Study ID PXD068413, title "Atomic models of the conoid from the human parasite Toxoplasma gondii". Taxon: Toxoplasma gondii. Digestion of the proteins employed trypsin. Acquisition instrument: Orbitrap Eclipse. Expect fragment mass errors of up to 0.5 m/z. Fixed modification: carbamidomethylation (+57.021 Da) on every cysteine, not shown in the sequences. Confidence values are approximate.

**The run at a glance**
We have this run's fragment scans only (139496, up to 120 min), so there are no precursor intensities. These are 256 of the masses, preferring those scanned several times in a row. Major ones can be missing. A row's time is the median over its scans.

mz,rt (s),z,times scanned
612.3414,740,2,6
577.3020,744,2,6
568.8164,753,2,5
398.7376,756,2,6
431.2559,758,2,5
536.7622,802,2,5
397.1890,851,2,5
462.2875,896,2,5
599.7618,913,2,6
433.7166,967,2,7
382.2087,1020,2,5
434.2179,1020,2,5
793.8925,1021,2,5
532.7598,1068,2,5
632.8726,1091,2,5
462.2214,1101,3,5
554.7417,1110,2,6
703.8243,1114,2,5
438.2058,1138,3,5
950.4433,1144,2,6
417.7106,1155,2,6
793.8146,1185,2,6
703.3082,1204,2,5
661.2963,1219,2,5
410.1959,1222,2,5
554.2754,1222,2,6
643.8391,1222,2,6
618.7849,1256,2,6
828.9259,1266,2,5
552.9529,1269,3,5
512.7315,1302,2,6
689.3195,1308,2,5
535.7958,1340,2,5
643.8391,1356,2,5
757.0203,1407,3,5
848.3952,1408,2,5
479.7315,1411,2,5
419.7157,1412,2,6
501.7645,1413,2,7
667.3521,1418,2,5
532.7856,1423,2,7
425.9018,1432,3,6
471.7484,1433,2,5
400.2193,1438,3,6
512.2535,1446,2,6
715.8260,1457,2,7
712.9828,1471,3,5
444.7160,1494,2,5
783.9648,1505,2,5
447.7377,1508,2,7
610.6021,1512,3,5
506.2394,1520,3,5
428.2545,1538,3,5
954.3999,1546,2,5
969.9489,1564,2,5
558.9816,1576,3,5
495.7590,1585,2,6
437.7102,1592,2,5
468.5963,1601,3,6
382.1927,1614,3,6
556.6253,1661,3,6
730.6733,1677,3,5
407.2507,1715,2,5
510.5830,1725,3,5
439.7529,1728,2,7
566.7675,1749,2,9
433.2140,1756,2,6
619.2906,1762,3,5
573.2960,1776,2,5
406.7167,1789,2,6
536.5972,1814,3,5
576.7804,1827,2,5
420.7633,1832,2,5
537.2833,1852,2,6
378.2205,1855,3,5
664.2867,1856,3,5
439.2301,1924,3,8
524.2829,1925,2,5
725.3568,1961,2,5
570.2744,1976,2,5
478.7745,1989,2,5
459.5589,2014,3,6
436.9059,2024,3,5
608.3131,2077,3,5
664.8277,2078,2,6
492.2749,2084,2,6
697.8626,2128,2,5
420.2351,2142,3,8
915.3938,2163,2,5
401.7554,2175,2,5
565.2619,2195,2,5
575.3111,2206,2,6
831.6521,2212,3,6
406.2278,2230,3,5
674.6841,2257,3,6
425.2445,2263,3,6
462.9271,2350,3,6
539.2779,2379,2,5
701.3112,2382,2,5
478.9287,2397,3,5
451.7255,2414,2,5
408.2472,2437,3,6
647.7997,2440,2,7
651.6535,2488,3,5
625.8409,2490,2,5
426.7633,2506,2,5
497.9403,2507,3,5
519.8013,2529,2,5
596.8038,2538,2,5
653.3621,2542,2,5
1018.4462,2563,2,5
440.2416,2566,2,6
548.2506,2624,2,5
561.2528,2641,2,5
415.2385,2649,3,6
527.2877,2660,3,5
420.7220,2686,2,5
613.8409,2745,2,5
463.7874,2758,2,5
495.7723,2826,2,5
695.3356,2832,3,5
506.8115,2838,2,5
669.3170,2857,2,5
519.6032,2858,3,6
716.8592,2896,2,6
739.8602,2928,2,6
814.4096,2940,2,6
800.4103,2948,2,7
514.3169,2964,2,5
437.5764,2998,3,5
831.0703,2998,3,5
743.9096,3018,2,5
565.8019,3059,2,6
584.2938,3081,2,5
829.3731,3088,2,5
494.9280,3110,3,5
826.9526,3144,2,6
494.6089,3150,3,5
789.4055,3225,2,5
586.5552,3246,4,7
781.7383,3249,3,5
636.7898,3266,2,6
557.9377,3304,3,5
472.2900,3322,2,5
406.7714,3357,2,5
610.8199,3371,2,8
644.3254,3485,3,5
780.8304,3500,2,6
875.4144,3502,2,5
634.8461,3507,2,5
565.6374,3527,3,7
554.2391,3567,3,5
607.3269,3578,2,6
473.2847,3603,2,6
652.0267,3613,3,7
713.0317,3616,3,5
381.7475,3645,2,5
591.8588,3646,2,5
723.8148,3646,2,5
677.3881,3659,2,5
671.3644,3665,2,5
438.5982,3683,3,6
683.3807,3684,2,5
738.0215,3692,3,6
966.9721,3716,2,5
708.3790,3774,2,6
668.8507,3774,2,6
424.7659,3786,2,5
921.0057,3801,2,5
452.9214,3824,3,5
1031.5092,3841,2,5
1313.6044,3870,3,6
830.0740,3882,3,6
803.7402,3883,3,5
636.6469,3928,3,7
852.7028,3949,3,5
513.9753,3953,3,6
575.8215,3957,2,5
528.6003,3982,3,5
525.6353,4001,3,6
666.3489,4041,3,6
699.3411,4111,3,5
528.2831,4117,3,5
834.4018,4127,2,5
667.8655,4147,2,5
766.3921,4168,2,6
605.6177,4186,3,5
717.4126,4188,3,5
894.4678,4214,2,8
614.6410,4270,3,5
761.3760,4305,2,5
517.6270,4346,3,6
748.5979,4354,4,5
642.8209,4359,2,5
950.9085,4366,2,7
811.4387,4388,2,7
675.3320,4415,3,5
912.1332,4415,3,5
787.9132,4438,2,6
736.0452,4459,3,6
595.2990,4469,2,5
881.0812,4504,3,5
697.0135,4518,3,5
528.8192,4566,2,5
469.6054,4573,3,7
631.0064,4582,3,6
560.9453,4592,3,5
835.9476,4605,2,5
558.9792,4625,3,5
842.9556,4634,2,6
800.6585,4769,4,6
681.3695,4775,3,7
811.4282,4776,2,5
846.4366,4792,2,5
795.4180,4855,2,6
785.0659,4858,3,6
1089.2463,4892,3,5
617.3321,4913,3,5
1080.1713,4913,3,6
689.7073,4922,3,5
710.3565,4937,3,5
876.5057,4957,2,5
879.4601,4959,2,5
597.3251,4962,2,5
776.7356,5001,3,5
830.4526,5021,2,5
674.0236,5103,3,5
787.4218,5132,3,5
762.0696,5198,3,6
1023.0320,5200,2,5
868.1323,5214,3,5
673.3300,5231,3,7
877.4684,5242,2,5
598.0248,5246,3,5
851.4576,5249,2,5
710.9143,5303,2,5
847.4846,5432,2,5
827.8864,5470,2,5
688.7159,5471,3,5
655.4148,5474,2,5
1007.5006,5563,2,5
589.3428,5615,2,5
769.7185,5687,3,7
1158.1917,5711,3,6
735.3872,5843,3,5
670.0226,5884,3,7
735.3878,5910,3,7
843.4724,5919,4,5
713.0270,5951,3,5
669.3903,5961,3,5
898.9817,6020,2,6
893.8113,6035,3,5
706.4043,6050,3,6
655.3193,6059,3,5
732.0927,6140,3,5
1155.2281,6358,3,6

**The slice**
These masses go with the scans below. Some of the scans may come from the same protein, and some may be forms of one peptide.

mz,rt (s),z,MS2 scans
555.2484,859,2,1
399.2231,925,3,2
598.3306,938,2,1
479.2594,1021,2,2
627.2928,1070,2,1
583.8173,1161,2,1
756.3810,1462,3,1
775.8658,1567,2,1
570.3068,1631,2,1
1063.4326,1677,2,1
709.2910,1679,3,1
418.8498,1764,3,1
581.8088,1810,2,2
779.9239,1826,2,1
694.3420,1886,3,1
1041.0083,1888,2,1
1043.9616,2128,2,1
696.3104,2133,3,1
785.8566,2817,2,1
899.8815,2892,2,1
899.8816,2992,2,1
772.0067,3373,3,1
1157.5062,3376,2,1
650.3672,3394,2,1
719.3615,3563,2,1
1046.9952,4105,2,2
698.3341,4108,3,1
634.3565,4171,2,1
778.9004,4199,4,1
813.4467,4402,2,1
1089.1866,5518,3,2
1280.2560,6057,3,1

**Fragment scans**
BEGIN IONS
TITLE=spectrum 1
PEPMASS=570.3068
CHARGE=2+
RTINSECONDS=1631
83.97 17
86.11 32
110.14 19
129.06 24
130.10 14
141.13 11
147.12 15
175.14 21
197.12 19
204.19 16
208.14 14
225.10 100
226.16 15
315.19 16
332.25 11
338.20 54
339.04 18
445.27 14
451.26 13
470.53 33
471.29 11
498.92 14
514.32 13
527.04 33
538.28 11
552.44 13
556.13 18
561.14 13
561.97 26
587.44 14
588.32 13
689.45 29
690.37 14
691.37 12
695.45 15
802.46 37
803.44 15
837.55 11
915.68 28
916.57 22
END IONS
Call: SHLLEDIQGK
Estimated probability: 99%
Next best: -
Protein: Uncharacterized protein (TGRH88_044350, A0A7J6K0N4)
Fragment matches:
y1 147.12
y2 204.19
y3 332.25
y4 445.27
y6 689.45
y7 802.46
y8 915.68
y9^2 527.04
b2 225.10
b3 338.20
b4 451.26
b6 695.45
y1-H2O 129.06
y3-NH3 315.19
a2 197.12
imm. L/I 86.11
imm. H 110.14
y6+i 690.37
y7+i 803.44

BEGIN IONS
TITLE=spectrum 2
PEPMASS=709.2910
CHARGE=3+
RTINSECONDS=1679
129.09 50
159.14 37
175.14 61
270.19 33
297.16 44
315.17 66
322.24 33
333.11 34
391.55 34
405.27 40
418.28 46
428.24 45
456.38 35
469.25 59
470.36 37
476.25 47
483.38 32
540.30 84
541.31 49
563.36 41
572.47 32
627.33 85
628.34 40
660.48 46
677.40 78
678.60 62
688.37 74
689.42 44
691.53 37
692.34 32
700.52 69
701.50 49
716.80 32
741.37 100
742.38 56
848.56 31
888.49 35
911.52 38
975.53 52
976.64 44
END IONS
Call: ASSSICAGGSSGESM(+15.99)NSAFM(+15.99)R
Estimated probability: 99%
Next best: -
Protein: Uncharacterized protein (TGRH88_044350, A0A7J6K0N4)
Fragment matches:
y1 175.14
y2 322.24
y3 469.25
y4 540.30
y5 627.33
y6 741.37
y7 888.49
y8 975.53
b2 159.14
b4 333.11
b7 677.40
b11^2 483.38
b4-H2O 315.17
b5-H2O 428.24
y5+i 628.34
y6+i 742.38

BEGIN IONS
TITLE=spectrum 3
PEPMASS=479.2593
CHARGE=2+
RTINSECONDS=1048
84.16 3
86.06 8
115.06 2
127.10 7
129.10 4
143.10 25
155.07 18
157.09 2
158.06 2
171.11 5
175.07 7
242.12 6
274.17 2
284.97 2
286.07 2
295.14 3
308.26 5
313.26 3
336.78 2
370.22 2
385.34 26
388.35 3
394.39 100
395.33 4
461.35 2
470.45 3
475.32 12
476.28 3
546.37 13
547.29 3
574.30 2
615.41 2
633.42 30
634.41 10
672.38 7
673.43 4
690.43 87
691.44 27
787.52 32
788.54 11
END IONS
Call: GLPGSASNVR
Estimated probability: 99%
Next best: -
Protein: Uncharacterized protein (TGRH88_044350, A0A7J6K0N4)
Fragment matches:
y1 175.07
y3 388.35
y4 475.32
y5 546.37
y6 633.42
y7 690.43
y8 787.52
y8^2 394.39
b2 171.11
y6-H2O 615.41
y7-H2O 672.38
y8-H2O^2 385.34
a2 143.10
prec-H2O^2 470.45
imm. L/I 86.06
y4+i 476.28
y5+i 547.29
y6+i 634.41
y7+i 691.44
y8+i 788.54

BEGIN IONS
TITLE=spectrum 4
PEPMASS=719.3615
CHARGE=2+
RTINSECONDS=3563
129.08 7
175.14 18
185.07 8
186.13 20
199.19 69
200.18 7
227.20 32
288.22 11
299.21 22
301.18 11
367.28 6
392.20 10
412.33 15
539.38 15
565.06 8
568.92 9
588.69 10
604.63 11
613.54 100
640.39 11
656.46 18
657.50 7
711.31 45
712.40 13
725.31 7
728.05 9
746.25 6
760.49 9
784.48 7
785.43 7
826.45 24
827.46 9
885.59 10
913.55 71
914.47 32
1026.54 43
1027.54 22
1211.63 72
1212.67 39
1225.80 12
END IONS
Call: IIGQLSDATFGCR
Estimated probability: 99%
Next best: -
Protein: Uncharacterized protein (TGRH88_044350, A0A7J6K0N4)
Fragment matches:
y1 175.14
y3 392.20
y4 539.38
y5 640.39
y6 711.31
y7 826.45
y8 913.55
y9 1026.54
y11 1211.63
b2 227.20
b4 412.33
y10-H2O^2 568.92
a2 199.19
y6+i 712.40
y7+i 827.46
y8+i 914.47
y9+i 1027.54
y11+i 1212.67

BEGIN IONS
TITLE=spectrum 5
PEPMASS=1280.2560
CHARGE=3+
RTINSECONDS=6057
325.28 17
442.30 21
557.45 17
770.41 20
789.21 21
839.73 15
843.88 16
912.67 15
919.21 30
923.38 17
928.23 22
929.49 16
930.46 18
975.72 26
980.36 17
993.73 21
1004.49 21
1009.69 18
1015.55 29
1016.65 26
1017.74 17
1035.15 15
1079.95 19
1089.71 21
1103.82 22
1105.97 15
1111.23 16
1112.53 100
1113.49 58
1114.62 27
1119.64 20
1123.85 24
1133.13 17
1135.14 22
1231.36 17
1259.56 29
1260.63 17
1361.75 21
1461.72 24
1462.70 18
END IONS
Call: SPSAVQSSWKPVCYIEEIDSLTTFPSSASCDSSSK at M+1
Estimated probability: 90%
Next best: -
Protein: Uncharacterized protein (TGRH88_044350, A0A7J6K0N4)
Fragment matches:
y7 770.41
y10 1015.55
y11 1112.53
y12 1259.56
y14 1461.72
b5 442.30
b9 930.46
b4-H2O 325.28
y11+i 1113.49
y12+i 1260.63
y14+i 1462.70

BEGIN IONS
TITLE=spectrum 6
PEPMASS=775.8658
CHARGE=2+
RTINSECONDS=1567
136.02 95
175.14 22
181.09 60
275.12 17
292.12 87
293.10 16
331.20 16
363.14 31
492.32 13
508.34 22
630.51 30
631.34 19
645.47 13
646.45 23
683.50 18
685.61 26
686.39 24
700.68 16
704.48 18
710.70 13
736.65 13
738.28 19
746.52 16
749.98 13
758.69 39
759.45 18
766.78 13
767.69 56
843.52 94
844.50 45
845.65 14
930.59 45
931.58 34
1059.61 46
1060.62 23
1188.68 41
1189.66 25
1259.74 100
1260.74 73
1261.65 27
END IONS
Call: YQAEESPTHSVFR
Estimated probability: 99%
Next best: -
Protein: Uncharacterized protein (TGRH88_044350, A0A7J6K0N4)
Fragment matches:
y1 175.14
y4 508.34
y5 645.47
y6 746.52
y7 843.52
y8 930.59
y9 1059.61
y10 1188.68
y11 1259.74
y11^2 630.51
b2 292.12
b3 363.14
b4 492.32
y12-H2O^2 685.61
b2-NH3 275.12
prec-H2O^2 766.78
y7+i 844.50
y8+i 931.58
y9+i 1060.62
y10+i 1189.66
y11+i 1260.74

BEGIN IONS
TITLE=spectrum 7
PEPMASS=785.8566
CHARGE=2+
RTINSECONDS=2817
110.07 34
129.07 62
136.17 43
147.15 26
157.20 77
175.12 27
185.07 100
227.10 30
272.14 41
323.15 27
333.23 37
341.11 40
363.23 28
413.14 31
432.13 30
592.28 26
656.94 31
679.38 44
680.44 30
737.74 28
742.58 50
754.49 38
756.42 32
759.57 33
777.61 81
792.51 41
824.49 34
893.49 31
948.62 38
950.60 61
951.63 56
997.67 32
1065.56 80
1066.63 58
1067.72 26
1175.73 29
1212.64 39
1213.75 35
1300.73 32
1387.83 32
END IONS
Call: SPSSFDGTLSCVGEK
Estimated probability: 99%
Next best: -
Protein: Uncharacterized protein (TGRH88_044350, A0A7J6K0N4)
Fragment matches:
y1 147.15
y3 333.23
y4 432.13
y5 592.28
y6 679.38
y7 792.51
y8 893.49
y9 950.60
y10 1065.56
y11 1212.64
y14^2 742.58
b2 185.07
b3 272.14
y1-H2O 129.07
a2 157.20
y10+i 1066.63
y11+i 1213.75

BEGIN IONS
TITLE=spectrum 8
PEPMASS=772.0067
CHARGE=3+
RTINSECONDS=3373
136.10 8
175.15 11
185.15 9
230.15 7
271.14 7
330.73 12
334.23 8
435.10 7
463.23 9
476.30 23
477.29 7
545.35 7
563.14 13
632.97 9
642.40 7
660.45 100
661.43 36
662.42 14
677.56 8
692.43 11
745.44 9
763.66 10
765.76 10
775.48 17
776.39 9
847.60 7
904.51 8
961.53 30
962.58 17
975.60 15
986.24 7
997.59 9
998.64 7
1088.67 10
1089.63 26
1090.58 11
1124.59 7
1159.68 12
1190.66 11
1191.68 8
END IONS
Call: YGLESAASCNATGAGEDPSPGFR
Estimated probability: 99%
Next best: -
Protein: Uncharacterized protein (TGRH88_044350, A0A7J6K0N4)
Fragment matches:
y1 175.15
y4 476.30
y6 660.45
y6^2 330.73
y7 775.48
y8 904.51
y9 961.53
y11 1089.63
y12 1190.66
y17^2 847.60
b3 334.23
b4 463.23
b7 692.43
b11 1124.59
b11^2 563.14
b14^2 677.56
b13-H2O^2 632.97
imm. Y 136.10
y4+i 477.29
y6+i 661.43
y7+i 776.39
y9+i 962.58
y11+i 1090.58
y12+i 1191.68

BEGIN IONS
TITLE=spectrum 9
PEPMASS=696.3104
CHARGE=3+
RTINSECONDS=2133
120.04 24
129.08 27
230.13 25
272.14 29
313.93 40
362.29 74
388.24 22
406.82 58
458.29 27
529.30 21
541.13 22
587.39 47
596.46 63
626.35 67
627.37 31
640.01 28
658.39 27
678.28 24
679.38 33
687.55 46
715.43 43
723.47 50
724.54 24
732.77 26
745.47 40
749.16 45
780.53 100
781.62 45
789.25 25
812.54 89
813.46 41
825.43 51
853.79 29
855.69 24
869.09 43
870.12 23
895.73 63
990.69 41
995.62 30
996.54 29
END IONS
Call: EGDATAGPDSADSTPGAESVPR
Estimated probability: 90%
Next best: -
Protein: Kinesin motor domain-containing protein (TGME49_319710, S8FCV8)
Fragment matches:
y2 272.14
y4 458.29
y4^2 230.13
y5 587.39
y6 658.39
y7 715.43
y8 812.54
y8^2 406.82
y8+i 813.46

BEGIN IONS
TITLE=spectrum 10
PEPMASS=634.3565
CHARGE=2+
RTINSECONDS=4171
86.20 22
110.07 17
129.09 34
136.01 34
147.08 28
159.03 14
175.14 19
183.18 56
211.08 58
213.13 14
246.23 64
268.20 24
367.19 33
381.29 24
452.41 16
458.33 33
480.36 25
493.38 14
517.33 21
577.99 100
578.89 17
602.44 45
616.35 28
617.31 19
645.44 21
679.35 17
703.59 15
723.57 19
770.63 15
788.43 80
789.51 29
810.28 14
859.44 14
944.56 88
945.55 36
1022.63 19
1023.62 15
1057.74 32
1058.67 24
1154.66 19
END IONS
Call: LPIGVWGSPDVK
Estimated probability: 99%
Next best: -
Protein: Kinesin motor domain-containing protein (TGME49_319710, S8FCV8)
Fragment matches:
y1 147.08
y2 246.23
y4 458.33
y6 602.44
y7 788.43
y9 944.56
y10 1057.74
y11 1154.66
y11^2 577.99
b2 211.08
b4 381.29
b5 480.36
b7 723.57
b10 1022.63
y1-H2O 129.09
a2 183.18
a5 452.41
imm. W 159.03
y7+i 789.51
y9+i 945.55
b10+i 1023.62
y10+i 1058.67

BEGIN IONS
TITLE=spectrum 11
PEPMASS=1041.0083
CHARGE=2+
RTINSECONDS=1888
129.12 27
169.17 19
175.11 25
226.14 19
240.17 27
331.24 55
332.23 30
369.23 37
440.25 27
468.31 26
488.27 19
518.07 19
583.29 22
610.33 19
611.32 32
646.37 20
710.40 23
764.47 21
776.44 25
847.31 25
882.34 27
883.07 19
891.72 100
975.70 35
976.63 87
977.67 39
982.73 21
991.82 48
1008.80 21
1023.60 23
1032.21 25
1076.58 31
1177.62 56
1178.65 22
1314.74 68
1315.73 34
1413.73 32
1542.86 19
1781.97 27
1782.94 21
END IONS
Call: VTVPAAEVHTTQAAGCPSER
Estimated probability: 99%
Next best: -
Protein: Uncharacterized protein (TGRH88_044350, A0A7J6K0N4)
Fragment matches:
y1 175.11
y4 488.27
y7 776.44
y8 847.31
y9 975.70
y10 1076.58
y11 1177.62
y12 1314.74
y13 1413.73
y14 1542.86
y17 1781.97
y17^2 891.72
y19^2 991.82
b5 468.31
y19-H2O^2 982.73
a4 369.23
a5 440.25
prec-H2O^2 1032.21
y11+i 1178.65
y12+i 1315.73
y17+i 1782.94

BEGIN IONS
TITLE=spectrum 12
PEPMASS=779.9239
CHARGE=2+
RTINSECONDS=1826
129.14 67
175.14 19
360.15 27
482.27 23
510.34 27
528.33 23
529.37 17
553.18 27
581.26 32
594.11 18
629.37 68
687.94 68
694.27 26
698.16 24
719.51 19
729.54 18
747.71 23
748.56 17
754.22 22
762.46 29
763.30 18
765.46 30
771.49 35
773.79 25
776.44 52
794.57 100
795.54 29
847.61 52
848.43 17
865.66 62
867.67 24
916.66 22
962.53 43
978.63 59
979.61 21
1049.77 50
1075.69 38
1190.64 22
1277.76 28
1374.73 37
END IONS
Call: TAEAHALAPPAVAPSR
Estimated probability: 99%
Next best: -
Protein: Kinesin motor domain-containing protein (TGME49_319710, S8FCV8)
Fragment matches:
y1 175.14
y8 794.57
y9 865.66
y10 978.63
y11 1049.77
y12^2 594.11
y13^2 629.37
y15^2 729.54
b5 510.34
b6 581.26
b8 765.46
a5 482.27
a6 553.18
b7 or y14^2 694.27
y8+i 795.54
y10+i 979.61

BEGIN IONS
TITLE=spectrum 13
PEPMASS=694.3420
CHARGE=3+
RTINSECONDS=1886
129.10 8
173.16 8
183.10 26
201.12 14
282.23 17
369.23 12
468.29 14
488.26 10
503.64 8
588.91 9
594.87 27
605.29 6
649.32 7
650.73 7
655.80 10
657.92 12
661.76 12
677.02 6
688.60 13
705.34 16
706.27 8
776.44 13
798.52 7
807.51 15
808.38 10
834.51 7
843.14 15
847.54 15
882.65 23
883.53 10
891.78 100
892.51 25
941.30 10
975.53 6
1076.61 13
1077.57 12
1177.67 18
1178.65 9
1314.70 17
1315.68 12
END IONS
Same neutral mass as scan 11, in a different charge state and at about the same time. The peaks in common include scan 11's y4, y7, y8, y9, y10, y11, y12 and y17^2.
Call: VTVPAAEVHTTQAAGCPSER
Estimated probability: 99%
Next best: -
Protein: Uncharacterized protein (TGRH88_044350, A0A7J6K0N4)
Fragment matches:
y4 488.26
y6 705.34
y7 776.44
y8 847.54
y9 975.53
y10 1076.61
y11 1177.67
y12 1314.70
y12^2 657.92
y15^2 807.51
y16^2 843.14
y17^2 891.78
y17^3 594.87
y18^2 941.30
y19^3 661.76
b2 201.12
b5 468.29
b10^2 503.64
y15-H2O^2 798.52
y17-H2O^2 882.65
b2-H2O 183.10
b3-H2O 282.23
a2 173.16
prec-H2O^3 688.60
y6+i 706.27
y11+i 1178.65
y12+i 1315.68

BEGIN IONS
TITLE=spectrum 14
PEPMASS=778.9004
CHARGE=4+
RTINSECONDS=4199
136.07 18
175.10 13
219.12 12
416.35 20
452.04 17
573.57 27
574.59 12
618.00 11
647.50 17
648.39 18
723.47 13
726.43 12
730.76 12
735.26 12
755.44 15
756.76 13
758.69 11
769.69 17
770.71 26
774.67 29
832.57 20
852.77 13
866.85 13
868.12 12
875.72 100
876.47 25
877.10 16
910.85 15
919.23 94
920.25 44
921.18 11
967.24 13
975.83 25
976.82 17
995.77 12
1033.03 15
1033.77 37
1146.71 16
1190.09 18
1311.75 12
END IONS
Call: QSGLLHVNAQDLSPSRPPESLYQTGYVR
Estimated probability: 99%
Next best: -
Protein: Uncharacterized protein (TGRH88_044350, A0A7J6K0N4)
Fragment matches:
y1 175.10
y3^2 219.12
y6 723.47
y15^2 875.72
y16^2 919.23
y17^2 975.83
y18^2 1033.03
y20^3 755.44
y27^3 995.77
b7 735.26
b14^2 730.76
b16^2 852.77
b8-NH3 832.57
imm. Y 136.07

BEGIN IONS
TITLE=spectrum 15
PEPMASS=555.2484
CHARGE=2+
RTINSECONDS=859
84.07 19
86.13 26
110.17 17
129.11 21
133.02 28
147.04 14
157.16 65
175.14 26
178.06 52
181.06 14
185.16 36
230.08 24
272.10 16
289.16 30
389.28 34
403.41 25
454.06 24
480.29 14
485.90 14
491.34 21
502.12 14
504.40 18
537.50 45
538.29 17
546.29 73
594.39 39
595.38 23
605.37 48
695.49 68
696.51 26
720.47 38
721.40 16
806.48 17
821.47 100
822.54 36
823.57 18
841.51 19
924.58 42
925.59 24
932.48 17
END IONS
Call: CQTDTDTLR
Estimated probability: 99%
Next best: -
Protein: Uncharacterized protein (TGRH88_044350, A0A7J6K0N4)
Fragment matches:
y1 175.14
y3 389.28
y4 504.40
y5 605.37
y6 720.47
y7 821.47
b2 289.16
y1-H2O 157.16
y8-NH3 932.48
b2-NH3 272.10
a1 133.02
prec-H2O^2 546.29
imm. L/I 86.13
y7+i 822.54

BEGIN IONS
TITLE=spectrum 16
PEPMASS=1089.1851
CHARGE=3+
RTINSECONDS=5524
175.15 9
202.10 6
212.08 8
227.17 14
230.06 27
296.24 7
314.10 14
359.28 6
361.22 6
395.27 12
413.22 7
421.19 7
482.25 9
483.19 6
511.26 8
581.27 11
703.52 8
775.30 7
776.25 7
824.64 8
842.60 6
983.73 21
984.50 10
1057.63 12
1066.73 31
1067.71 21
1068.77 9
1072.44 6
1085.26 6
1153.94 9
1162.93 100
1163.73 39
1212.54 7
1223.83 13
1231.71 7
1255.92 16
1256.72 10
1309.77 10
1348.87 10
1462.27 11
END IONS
Call: DNLPESVSVPN(+0.98)FPTSLEEGWPEHSAAIADR
Estimated probability: 60%
Next best: DNLPESVSVPNFPTSLEEGWPEHSAAIADR at M+1 (prob. 5%)
A deamidated peptide is hard to tell from a heavier isotope of the unmodified one.
Protein: Kinesin motor domain-containing protein (TGME49_319710, S8FCV8), if the peptide is right
Fragment matches (best match):
y1 175.15
y3 361.22
y7 703.52
y8^2 421.19
y10 1066.73
y12 1309.77
y18^2 983.73
y21^2 1162.93
y22^2 1212.54
y23^2 1255.92
y27^2 1462.27
b2 230.06
b8 842.60
b2-H2O 212.08
b8-H2O 824.64
a2 202.10
y10+i 1067.71

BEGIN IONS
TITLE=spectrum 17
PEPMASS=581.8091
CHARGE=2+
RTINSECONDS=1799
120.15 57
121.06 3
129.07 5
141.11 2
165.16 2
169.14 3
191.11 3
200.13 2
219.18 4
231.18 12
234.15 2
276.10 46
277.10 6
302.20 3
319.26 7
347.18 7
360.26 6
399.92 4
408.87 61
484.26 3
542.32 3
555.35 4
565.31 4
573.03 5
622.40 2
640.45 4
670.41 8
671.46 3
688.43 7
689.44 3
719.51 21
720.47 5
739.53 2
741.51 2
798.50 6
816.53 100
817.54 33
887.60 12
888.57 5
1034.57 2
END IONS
Call: GAFAPPTSTVSK
Estimated probability: 99%
Next best: -
Protein: Uncharacterized protein (TGRH88_044350, A0A7J6K0N4)
Fragment matches:
y2 234.15
y6 622.40
y7 719.51
y7^2 360.26
y8 816.53
y8^2 408.87
y9 887.60
y10 1034.57
b3 276.10
b4 347.18
y8-H2O 798.50
a4 319.26
prec-H2O^2 573.03
imm. F 120.15
y7+i 720.47
y8+i 817.54
y9+i 888.57

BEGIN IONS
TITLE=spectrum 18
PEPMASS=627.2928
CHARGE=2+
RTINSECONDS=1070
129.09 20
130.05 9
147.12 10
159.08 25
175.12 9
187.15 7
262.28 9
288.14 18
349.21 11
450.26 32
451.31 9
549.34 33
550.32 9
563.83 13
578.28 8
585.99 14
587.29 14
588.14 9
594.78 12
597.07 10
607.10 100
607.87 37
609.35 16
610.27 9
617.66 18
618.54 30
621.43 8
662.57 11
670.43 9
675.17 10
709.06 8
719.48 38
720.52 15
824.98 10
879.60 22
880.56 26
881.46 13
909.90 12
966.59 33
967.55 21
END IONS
Call: TGESCGLVTSSR
Estimated probability: 99%
Next best: -
Protein: Uncharacterized protein (TGRH88_044350, A0A7J6K0N4)
Fragment matches:
y1 175.12
y2 262.28
y3 349.21
y4 450.26
y5 549.34
y7 719.48
y8 879.60
y9 966.59
b2 159.08
b3 288.14
prec-H2O^2 618.54
y4+i 451.31
y5+i 550.32
y7+i 720.52
y9+i 967.55

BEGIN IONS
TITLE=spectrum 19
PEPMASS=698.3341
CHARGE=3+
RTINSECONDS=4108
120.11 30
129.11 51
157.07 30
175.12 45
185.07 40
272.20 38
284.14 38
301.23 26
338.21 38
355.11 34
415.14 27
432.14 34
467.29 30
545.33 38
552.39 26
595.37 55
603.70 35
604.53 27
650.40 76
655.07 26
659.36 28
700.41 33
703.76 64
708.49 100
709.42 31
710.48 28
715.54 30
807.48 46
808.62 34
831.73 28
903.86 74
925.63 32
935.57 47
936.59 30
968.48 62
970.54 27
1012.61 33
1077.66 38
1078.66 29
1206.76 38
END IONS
Call: NSETPGEATEAAQVLQEYR
Estimated probability: 99%
Next best: -
Protein: Kinesin motor domain-containing protein (TGME49_319710, S8FCV8)
Fragment matches:
y1 175.12
y2 338.21
y3 467.29
y4 595.37
y5 708.49
y6 807.48
y7 935.57
y9 1077.66
y10 1206.76
y10^2 603.70
y15^2 831.73
b4 432.14
b4-NH3 415.14
y5+i 709.42
y7+i 936.59
y9+i 1078.66

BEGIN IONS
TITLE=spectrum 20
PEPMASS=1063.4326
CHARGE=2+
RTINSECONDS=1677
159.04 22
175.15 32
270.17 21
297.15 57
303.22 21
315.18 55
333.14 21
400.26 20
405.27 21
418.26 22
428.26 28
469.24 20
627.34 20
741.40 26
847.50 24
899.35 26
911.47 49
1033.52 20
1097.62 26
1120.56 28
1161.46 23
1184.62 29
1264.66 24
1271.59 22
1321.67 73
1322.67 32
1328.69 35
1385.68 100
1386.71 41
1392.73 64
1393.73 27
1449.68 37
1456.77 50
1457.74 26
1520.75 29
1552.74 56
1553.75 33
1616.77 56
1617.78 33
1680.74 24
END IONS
The same neutral mass as scan 2, at another charge and at about the same time. Recurring here: that scan's b2, b4, y1, y3, y5 and y6.
Call: ASSSICAGGSSGESM(+15.99)NSAFM(+15.99)R
Estimated probability: 99%
Next best: -
Protein: Uncharacterized protein (TGRH88_044350, A0A7J6K0N4)
Fragment matches:
y1 175.15
y3 469.24
y5 627.34
y6 741.40
y10 1161.46
y13 1392.73
y14 1449.68
y15 1520.75
y16 1680.74
b2 159.04
b4 333.14
b15 1385.68
b4-H2O 315.18
b5-H2O 428.26
a5 418.26
b15+i 1386.71
y13+i 1393.73

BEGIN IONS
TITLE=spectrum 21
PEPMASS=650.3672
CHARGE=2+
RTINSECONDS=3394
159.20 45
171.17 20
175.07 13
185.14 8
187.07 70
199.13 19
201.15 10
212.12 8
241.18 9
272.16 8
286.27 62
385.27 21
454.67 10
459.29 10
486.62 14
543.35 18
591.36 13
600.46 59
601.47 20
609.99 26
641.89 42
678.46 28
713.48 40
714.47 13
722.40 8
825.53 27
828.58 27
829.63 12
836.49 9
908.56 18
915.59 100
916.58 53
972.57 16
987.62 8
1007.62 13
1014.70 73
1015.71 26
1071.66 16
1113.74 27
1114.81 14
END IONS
Call: SVVVSDLGGTPLR
Estimated probability: 99%
Next best: -
Protein: Uncharacterized protein (TGRH88_044350, A0A7J6K0N4)
Fragment matches:
y1 175.07
y5 543.35
y6 600.46
y7 713.48
y8 828.58
y9 915.59
y10 1014.70
y11 1113.74
b2 187.07
b3 286.27
a2 159.20
y3 or b4 385.27
y6+i 601.47
y7+i 714.47
y8+i 829.63
y9+i 916.58
y10+i 1015.71
y11+i 1114.81

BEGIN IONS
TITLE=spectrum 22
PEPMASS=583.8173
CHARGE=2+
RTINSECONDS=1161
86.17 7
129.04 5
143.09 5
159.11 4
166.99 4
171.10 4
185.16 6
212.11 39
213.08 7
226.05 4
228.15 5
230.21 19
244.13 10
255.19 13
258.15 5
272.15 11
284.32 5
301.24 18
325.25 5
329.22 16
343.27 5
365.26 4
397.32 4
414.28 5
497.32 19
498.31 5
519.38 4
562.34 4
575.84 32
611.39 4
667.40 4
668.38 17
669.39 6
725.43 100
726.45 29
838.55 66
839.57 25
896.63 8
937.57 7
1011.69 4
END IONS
Call: ASAVLGGNPQPR
Estimated probability: 99%
Next best: -
Protein: Uncharacterized protein (TGRH88_044350, A0A7J6K0N4)
Fragment matches:
y2 272.15
y4 497.32
y5 611.39
y6 668.38
y7 725.43
y8 838.55
y9 937.57
b2 159.11
b3 230.21
b4 329.22
y2-NH3 255.19
b3-H2O 212.11
a4 301.24
a5 414.28
imm. L/I 86.17
y4+i 498.31
y6+i 669.39
y7+i 726.45
y8+i 839.57

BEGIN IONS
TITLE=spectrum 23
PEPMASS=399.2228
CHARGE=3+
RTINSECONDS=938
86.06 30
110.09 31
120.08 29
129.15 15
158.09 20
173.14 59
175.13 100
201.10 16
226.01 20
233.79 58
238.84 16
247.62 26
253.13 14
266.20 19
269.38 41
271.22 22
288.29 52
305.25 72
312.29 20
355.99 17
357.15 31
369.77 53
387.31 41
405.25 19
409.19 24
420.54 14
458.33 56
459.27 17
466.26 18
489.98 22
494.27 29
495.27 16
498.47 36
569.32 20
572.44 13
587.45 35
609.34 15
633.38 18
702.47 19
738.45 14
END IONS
Call: SLRHDEAVLR
Estimated probability: 99%
Next best: -
Protein: Uncharacterized protein (TGRH88_044350, A0A7J6K0N4)
Fragment matches:
y1 175.13
y2 288.29
y3 387.31
y4 458.33
y5 587.45
y6 702.47
y7^2 420.54
y8^2 498.47
b2 201.10
b3 357.15
b4 494.27
b4^2 247.62
b5 609.34
b5^2 305.25
b6 738.45
b6^2 369.77
b7^2 405.25
y1-NH3 158.09
y2-NH3 271.22
a2 173.14
imm. L/I 86.06
imm. H 110.09
y4+i 459.27

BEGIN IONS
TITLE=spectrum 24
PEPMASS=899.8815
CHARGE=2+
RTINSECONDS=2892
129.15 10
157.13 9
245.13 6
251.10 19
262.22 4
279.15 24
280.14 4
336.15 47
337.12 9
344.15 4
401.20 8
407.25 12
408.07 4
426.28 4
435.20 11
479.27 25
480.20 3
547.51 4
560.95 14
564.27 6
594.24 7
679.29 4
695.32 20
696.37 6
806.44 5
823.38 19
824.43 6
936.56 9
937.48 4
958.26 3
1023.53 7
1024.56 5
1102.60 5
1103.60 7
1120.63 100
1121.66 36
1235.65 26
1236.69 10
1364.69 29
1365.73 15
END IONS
Call: DYGVEDPSLQTDGCSR
Estimated probability: 99%
Next best: -
Protein: Uncharacterized protein (TGRH88_044350, A0A7J6K0N4)
Fragment matches:
y2 262.22
y4 479.27
y5 594.24
y6 695.32
y7 823.38
y8 936.56
y9 1023.53
y10 1120.63
y10^2 560.95
y11 1235.65
y12 1364.69
b2 279.15
b3 336.15
b4 435.20
b5 564.27
b6 679.29
y1-H2O 157.13
y2-NH3 245.13
y7-NH3 806.44
y10-H2O 1102.60
y10-NH3 1103.60
a2 251.10
a4 407.25
y4+i 480.20
y6+i 696.37
y7+i 824.43
y8+i 937.48
y9+i 1024.56
y10+i 1121.66
y11+i 1236.69
y12+i 1365.73

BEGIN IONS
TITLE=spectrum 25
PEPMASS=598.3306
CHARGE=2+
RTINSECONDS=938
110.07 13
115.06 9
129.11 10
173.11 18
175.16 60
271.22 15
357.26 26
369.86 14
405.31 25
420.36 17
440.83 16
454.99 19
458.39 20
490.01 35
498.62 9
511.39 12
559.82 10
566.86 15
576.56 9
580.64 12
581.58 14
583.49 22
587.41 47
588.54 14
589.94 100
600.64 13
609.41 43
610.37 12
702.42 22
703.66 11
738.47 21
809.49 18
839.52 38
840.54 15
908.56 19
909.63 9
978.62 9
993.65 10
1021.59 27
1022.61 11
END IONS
Same neutral mass as scan 23, at another charge and at about the same time. Recurring here: that scan's b6^2, b7^2, y1, y4, y5, y6, y7^2 and y8^2.
Call: SLRHDEAVLR
Estimated probability: 99%
Next best: -
Protein: Uncharacterized protein (TGRH88_044350, A0A7J6K0N4)
Fragment matches:
y1 175.16
y4 458.39
y5 587.41
y6 702.42
y7 839.52
y7^2 420.36
y8^2 498.62
b3 357.26
b5 609.41
b6 738.47
b6^2 369.86
b7 809.49
b7^2 405.31
b8 908.56
b8^2 454.99
b9 1021.59
b9^2 511.39
y2-NH3 271.22
y8-NH3 978.62
a2 173.11
a9 993.65
imm. H 110.07
y5+i 588.54
b5+i 610.37
y7+i 840.54
b8+i 909.63
b9+i 1022.61

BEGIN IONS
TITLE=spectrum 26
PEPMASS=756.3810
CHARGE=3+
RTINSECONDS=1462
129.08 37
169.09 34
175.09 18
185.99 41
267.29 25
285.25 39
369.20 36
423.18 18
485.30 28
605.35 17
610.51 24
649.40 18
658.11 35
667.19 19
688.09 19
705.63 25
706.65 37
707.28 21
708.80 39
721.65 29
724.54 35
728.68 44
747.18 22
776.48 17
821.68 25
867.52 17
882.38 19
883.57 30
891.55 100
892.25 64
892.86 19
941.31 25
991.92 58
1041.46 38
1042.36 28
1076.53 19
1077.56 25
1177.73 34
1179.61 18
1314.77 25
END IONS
Call: GKVTVPAAEVHTTQAAGCPSER at M+1
Estimated probability: 99%
Next best: -
Protein: Uncharacterized protein (TGRH88_044350, A0A7J6K0N4)
Fragment matches:
y1 175.09
y6 705.63
y7 776.48
y10 1076.53
y11 1177.73
y12 1314.77
y12^2 658.11
y13^2 707.28
y17^2 891.55
y18^2 941.31
y19^2 991.92
y20^2 1041.46
b2 185.99
b3 285.25
b5 485.30
b8 724.54
b2-NH3 169.09
b3-H2O 267.29

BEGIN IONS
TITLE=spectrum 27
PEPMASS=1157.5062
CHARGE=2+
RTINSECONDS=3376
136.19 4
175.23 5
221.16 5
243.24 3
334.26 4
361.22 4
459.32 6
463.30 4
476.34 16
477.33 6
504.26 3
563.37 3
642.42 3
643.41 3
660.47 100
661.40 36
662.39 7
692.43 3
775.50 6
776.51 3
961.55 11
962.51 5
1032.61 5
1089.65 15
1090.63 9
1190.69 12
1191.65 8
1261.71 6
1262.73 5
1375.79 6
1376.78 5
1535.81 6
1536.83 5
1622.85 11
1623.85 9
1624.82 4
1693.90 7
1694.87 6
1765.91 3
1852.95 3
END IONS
The same neutral mass as scan 8, at another charge and at about the same time. Recurring here: that scan's b7, y1, y4, y6, y7, y9, y11 and y12.
Call: YGLESAASCNATGAGEDPSPGFR
Estimated probability: 99%
Next best: -
Protein: Uncharacterized protein (TGRH88_044350, A0A7J6K0N4)
Fragment matches:
y1 175.23
y4 476.34
y5 563.37
y6 660.47
y7 775.50
y9 961.55
y10 1032.61
y11 1089.65
y12 1190.69
y13 1261.71
y14 1375.79
y15 1535.81
y16 1622.85
y17 1693.90
b2 221.16
b3 334.26
b4 463.30
b7 692.43
y4-NH3 459.32
y6-H2O 642.42
y6-NH3 643.41
y4+i 477.33
y6+i 661.40
y7+i 776.51
y9+i 962.51
y11+i 1090.63
y12+i 1191.65
y13+i 1262.73
y14+i 1376.78
y15+i 1536.83
y16+i 1623.85
y17+i 1694.87

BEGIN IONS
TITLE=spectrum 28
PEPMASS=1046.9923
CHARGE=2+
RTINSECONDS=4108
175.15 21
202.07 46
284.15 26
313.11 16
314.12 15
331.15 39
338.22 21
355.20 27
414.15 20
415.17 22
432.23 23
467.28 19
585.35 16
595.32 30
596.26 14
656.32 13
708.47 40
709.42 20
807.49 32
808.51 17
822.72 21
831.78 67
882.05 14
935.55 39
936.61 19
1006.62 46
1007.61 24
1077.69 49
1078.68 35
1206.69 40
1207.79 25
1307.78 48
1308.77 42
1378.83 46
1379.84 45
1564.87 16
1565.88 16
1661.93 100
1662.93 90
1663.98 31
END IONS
Same neutral mass as scan 19, at another charge and at about the same time. The peaks in common include scan 19's y3, y4, y5, y6, y7, y9, y10 and y15^2.
Call: NSETPGEATEAAQVLQEYR
Estimated probability: 99%
Next best: -
Protein: Kinesin motor domain-containing protein (TGME49_319710, S8FCV8)
Fragment matches:
y1 175.15
y2 338.22
y3 467.28
y4 595.32
y5 708.47
y6 807.49
y7 935.55
y8 1006.62
y9 1077.69
y10 1206.69
y11 1307.78
y12 1378.83
y14 1564.87
y15 1661.93
y15^2 831.78
y16^2 882.05
b2 202.07
b3 331.15
b4 432.23
y15-H2O^2 822.72
b3-H2O 313.11
b4-H2O 414.15
b4-NH3 415.17
y4+i 596.26
y5+i 709.42
y6+i 808.51
y7+i 936.61
y8+i 1007.61
y9+i 1078.68
y10+i 1207.79
y11+i 1308.77
y12+i 1379.84
y14+i 1565.88
y15+i 1662.93

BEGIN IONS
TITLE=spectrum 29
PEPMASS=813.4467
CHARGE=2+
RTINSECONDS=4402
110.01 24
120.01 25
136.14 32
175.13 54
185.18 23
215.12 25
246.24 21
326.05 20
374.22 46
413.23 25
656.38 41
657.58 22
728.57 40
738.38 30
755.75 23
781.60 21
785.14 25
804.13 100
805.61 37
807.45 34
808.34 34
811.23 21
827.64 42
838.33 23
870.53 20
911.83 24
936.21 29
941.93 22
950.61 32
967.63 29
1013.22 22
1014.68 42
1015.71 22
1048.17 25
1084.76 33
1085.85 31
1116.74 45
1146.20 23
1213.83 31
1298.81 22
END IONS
Call: VAELEEQVQLLAQR
Estimated probability: 90%
Next best: -
Protein: Kinesin motor domain-containing protein (TGME49_319710, S8FCV8)
Fragment matches:
y1 175.13
y3 374.22
y6 728.57
y7 827.64
y9 1084.76
y10 1213.83
b4 413.23
b7-H2O 781.60
a8 870.53
prec-H2O^2 804.13

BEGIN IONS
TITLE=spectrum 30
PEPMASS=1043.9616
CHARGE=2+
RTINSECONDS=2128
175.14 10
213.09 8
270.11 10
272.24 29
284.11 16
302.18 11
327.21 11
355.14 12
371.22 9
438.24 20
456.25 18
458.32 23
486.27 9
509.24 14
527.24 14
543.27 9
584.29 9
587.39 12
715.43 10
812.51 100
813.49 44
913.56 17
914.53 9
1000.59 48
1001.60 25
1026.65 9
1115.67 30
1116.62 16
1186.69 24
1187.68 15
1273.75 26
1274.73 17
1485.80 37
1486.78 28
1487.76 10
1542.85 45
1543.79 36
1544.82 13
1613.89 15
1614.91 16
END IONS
The same neutral mass as scan 9, in a different charge state and at about the same time. The peaks in common include that scan's y2, y4, y5, y7 and y8.
Call: EGDATAGPDSADSTPGAESVPR
Estimated probability: 99%
Next best: -
Protein: Kinesin motor domain-containing protein (TGME49_319710, S8FCV8)
Fragment matches:
y1 175.14
y2 272.24
y3 371.22
y4 458.32
y5 587.39
y7 715.43
y8 812.51
y9 913.56
y10 1000.59
y11 1115.67
y12 1186.69
y13 1273.75
y15 1485.80
y16 1542.85
y17 1613.89
b3 302.18
b3-H2O 284.11
b4-H2O 355.14
b5-H2O 456.25
b6-H2O 527.24
b7-H2O 584.29
y8+i 813.49
y9+i 914.53
y10+i 1001.60
y11+i 1116.62
y12+i 1187.68
y13+i 1274.73
y15+i 1486.78
y16+i 1543.79
y17+i 1614.91

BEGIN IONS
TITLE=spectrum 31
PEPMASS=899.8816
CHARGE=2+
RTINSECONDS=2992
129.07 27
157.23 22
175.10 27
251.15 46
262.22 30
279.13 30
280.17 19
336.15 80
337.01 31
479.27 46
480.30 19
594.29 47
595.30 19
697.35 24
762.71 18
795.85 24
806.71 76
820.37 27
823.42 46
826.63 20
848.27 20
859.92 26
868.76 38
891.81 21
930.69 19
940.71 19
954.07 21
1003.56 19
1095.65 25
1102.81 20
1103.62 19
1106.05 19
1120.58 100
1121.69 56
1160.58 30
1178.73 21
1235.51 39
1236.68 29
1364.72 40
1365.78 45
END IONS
The same precursor as scan 24, but 2 min later. The peaks in common include scan 24's b3, y2, y4, y5, y7, y10, y11 and y12.
Call: DYGVEDPSLQTDGCSR
Estimated probability: 99%
Next best: -
Protein: Uncharacterized protein (TGRH88_044350, A0A7J6K0N4)
Fragment matches:
y1 175.10
y2 262.22
y4 479.27
y5 594.29
y7 823.42
y10 1120.58
y11 1235.51
y12 1364.72
b2 279.13
b3 336.15
y1-H2O 157.23
a2 251.15
y4+i 480.30
y5+i 595.30
y10+i 1121.69
y11+i 1236.68

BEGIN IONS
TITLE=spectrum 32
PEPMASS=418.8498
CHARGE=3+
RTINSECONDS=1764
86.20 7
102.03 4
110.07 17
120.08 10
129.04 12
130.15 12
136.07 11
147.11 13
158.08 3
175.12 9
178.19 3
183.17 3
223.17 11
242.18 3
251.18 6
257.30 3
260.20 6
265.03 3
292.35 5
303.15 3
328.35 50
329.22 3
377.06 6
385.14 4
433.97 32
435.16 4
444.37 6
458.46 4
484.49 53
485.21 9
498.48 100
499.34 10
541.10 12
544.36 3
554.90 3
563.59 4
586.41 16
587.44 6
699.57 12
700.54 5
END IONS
Call: no reliable match

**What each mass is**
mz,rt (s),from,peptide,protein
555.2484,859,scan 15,CQTDTDTLR,Uncharacterized protein (A0A7J6K0N4)
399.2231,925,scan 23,SLRHDEAVLR,Uncharacterized protein (A0A7J6K0N4)
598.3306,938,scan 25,SLRHDEAVLR,Uncharacterized protein (A0A7J6K0N4)
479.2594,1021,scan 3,GLPGSASNVR,Uncharacterized protein (A0A7J6K0N4)
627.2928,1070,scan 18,TGESCGLVTSSR,Uncharacterized protein (A0A7J6K0N4)
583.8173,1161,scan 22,ASAVLGGNPQPR,Uncharacterized protein (A0A7J6K0N4)
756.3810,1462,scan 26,GKVTVPAAEVHTTQAAGCPSER at M+1,Uncharacterized protein (A0A7J6K0N4)
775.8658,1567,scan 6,YQAEESPTHSVFR,Uncharacterized protein (A0A7J6K0N4)
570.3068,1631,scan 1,SHLLEDIQGK,Uncharacterized protein (A0A7J6K0N4)
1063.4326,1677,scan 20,ASSSICAGGSSGESM(+15.99)NSAFM(+15.99)R,Uncharacterized protein (A0A7J6K0N4)
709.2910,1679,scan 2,ASSSICAGGSSGESM(+15.99)NSAFM(+15.99)R,Uncharacterized protein (A0A7J6K0N4)
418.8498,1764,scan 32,unlabelled,-
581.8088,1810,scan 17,GAFAPPTSTVSK,Uncharacterized protein (A0A7J6K0N4)
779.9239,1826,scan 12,TAEAHALAPPAVAPSR,Kinesin motor domain-containing protein (S8FCV8)
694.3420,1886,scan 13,VTVPAAEVHTTQAAGCPSER,Uncharacterized protein (A0A7J6K0N4)
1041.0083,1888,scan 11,VTVPAAEVHTTQAAGCPSER,Uncharacterized protein (A0A7J6K0N4)
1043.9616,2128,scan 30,EGDATAGPDSADSTPGAESVPR,Kinesin motor domain-containing protein (S8FCV8)
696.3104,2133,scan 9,EGDATAGPDSADSTPGAESVPR,Kinesin motor domain-containing protein (S8FCV8)
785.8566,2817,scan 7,SPSSFDGTLSCVGEK,Uncharacterized protein (A0A7J6K0N4)
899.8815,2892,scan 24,DYGVEDPSLQTDGCSR,Uncharacterized protein (A0A7J6K0N4)
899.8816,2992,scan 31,DYGVEDPSLQTDGCSR,Uncharacterized protein (A0A7J6K0N4)
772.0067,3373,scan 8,YGLESAASCNATGAGEDPSPGFR,Uncharacterized protein (A0A7J6K0N4)
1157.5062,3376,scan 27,YGLESAASCNATGAGEDPSPGFR,Uncharacterized protein (A0A7J6K0N4)
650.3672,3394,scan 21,SVVVSDLGGTPLR,Uncharacterized protein (A0A7J6K0N4)
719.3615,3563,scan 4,IIGQLSDATFGCR,Uncharacterized protein (A0A7J6K0N4)
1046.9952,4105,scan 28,NSETPGEATEAAQVLQEYR,Kinesin motor domain-containing protein (S8FCV8)
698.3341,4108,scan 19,NSETPGEATEAAQVLQEYR,Kinesin motor domain-containing protein (S8FCV8)
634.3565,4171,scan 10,LPIGVWGSPDVK,Kinesin motor domain-containing protein (S8FCV8)
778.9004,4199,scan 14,QSGLLHVNAQDLSPSRPPESLYQTGYVR,Uncharacterized protein (A0A7J6K0N4)
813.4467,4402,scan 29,VAELEEQVQLLAQR,Kinesin motor domain-containing protein (S8FCV8)
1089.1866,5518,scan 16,DNLPESVSVPN(+0.98)FPTSLEEGWPEHSAAIADR (uncertain),"Kinesin motor domain-containing protein (S8FCV8), if the peptide is right"
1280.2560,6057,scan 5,SPSAVQSSWKPVCYIEEIDSLTTFPSSASCDSSSK at M+1,Uncharacterized protein (A0A7J6K0N4)

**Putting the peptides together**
- Scans 1, 2, 3, 4, 5, 6, 7, 8, 11, 13, 14, 15, 17, 18, 20, 21, 22, 23, 24, 25, 26, 27 and 31: 18 peptides of Uncharacterized protein (TGRH88_044350, A0A7J6K0N4). These scans cover residues 27-61, 88-130, 185-196, 301-310, 329-341, 400-411, 425-459, 466-474, 505-517, 525-546, 581-603, 608-638 and 645-660 of its 1678 residues.
- Scans 9, 10, 12, 19, 28, 29 and 30: 5 peptides of Kinesin motor domain-containing protein (TGME49_319710, S8FCV8). These scans cover residues 929-944, 1015-1033, 1036-1049, 1218-1239 and 1263-1274 of its 1316 residues. Scan 16 may belong here too.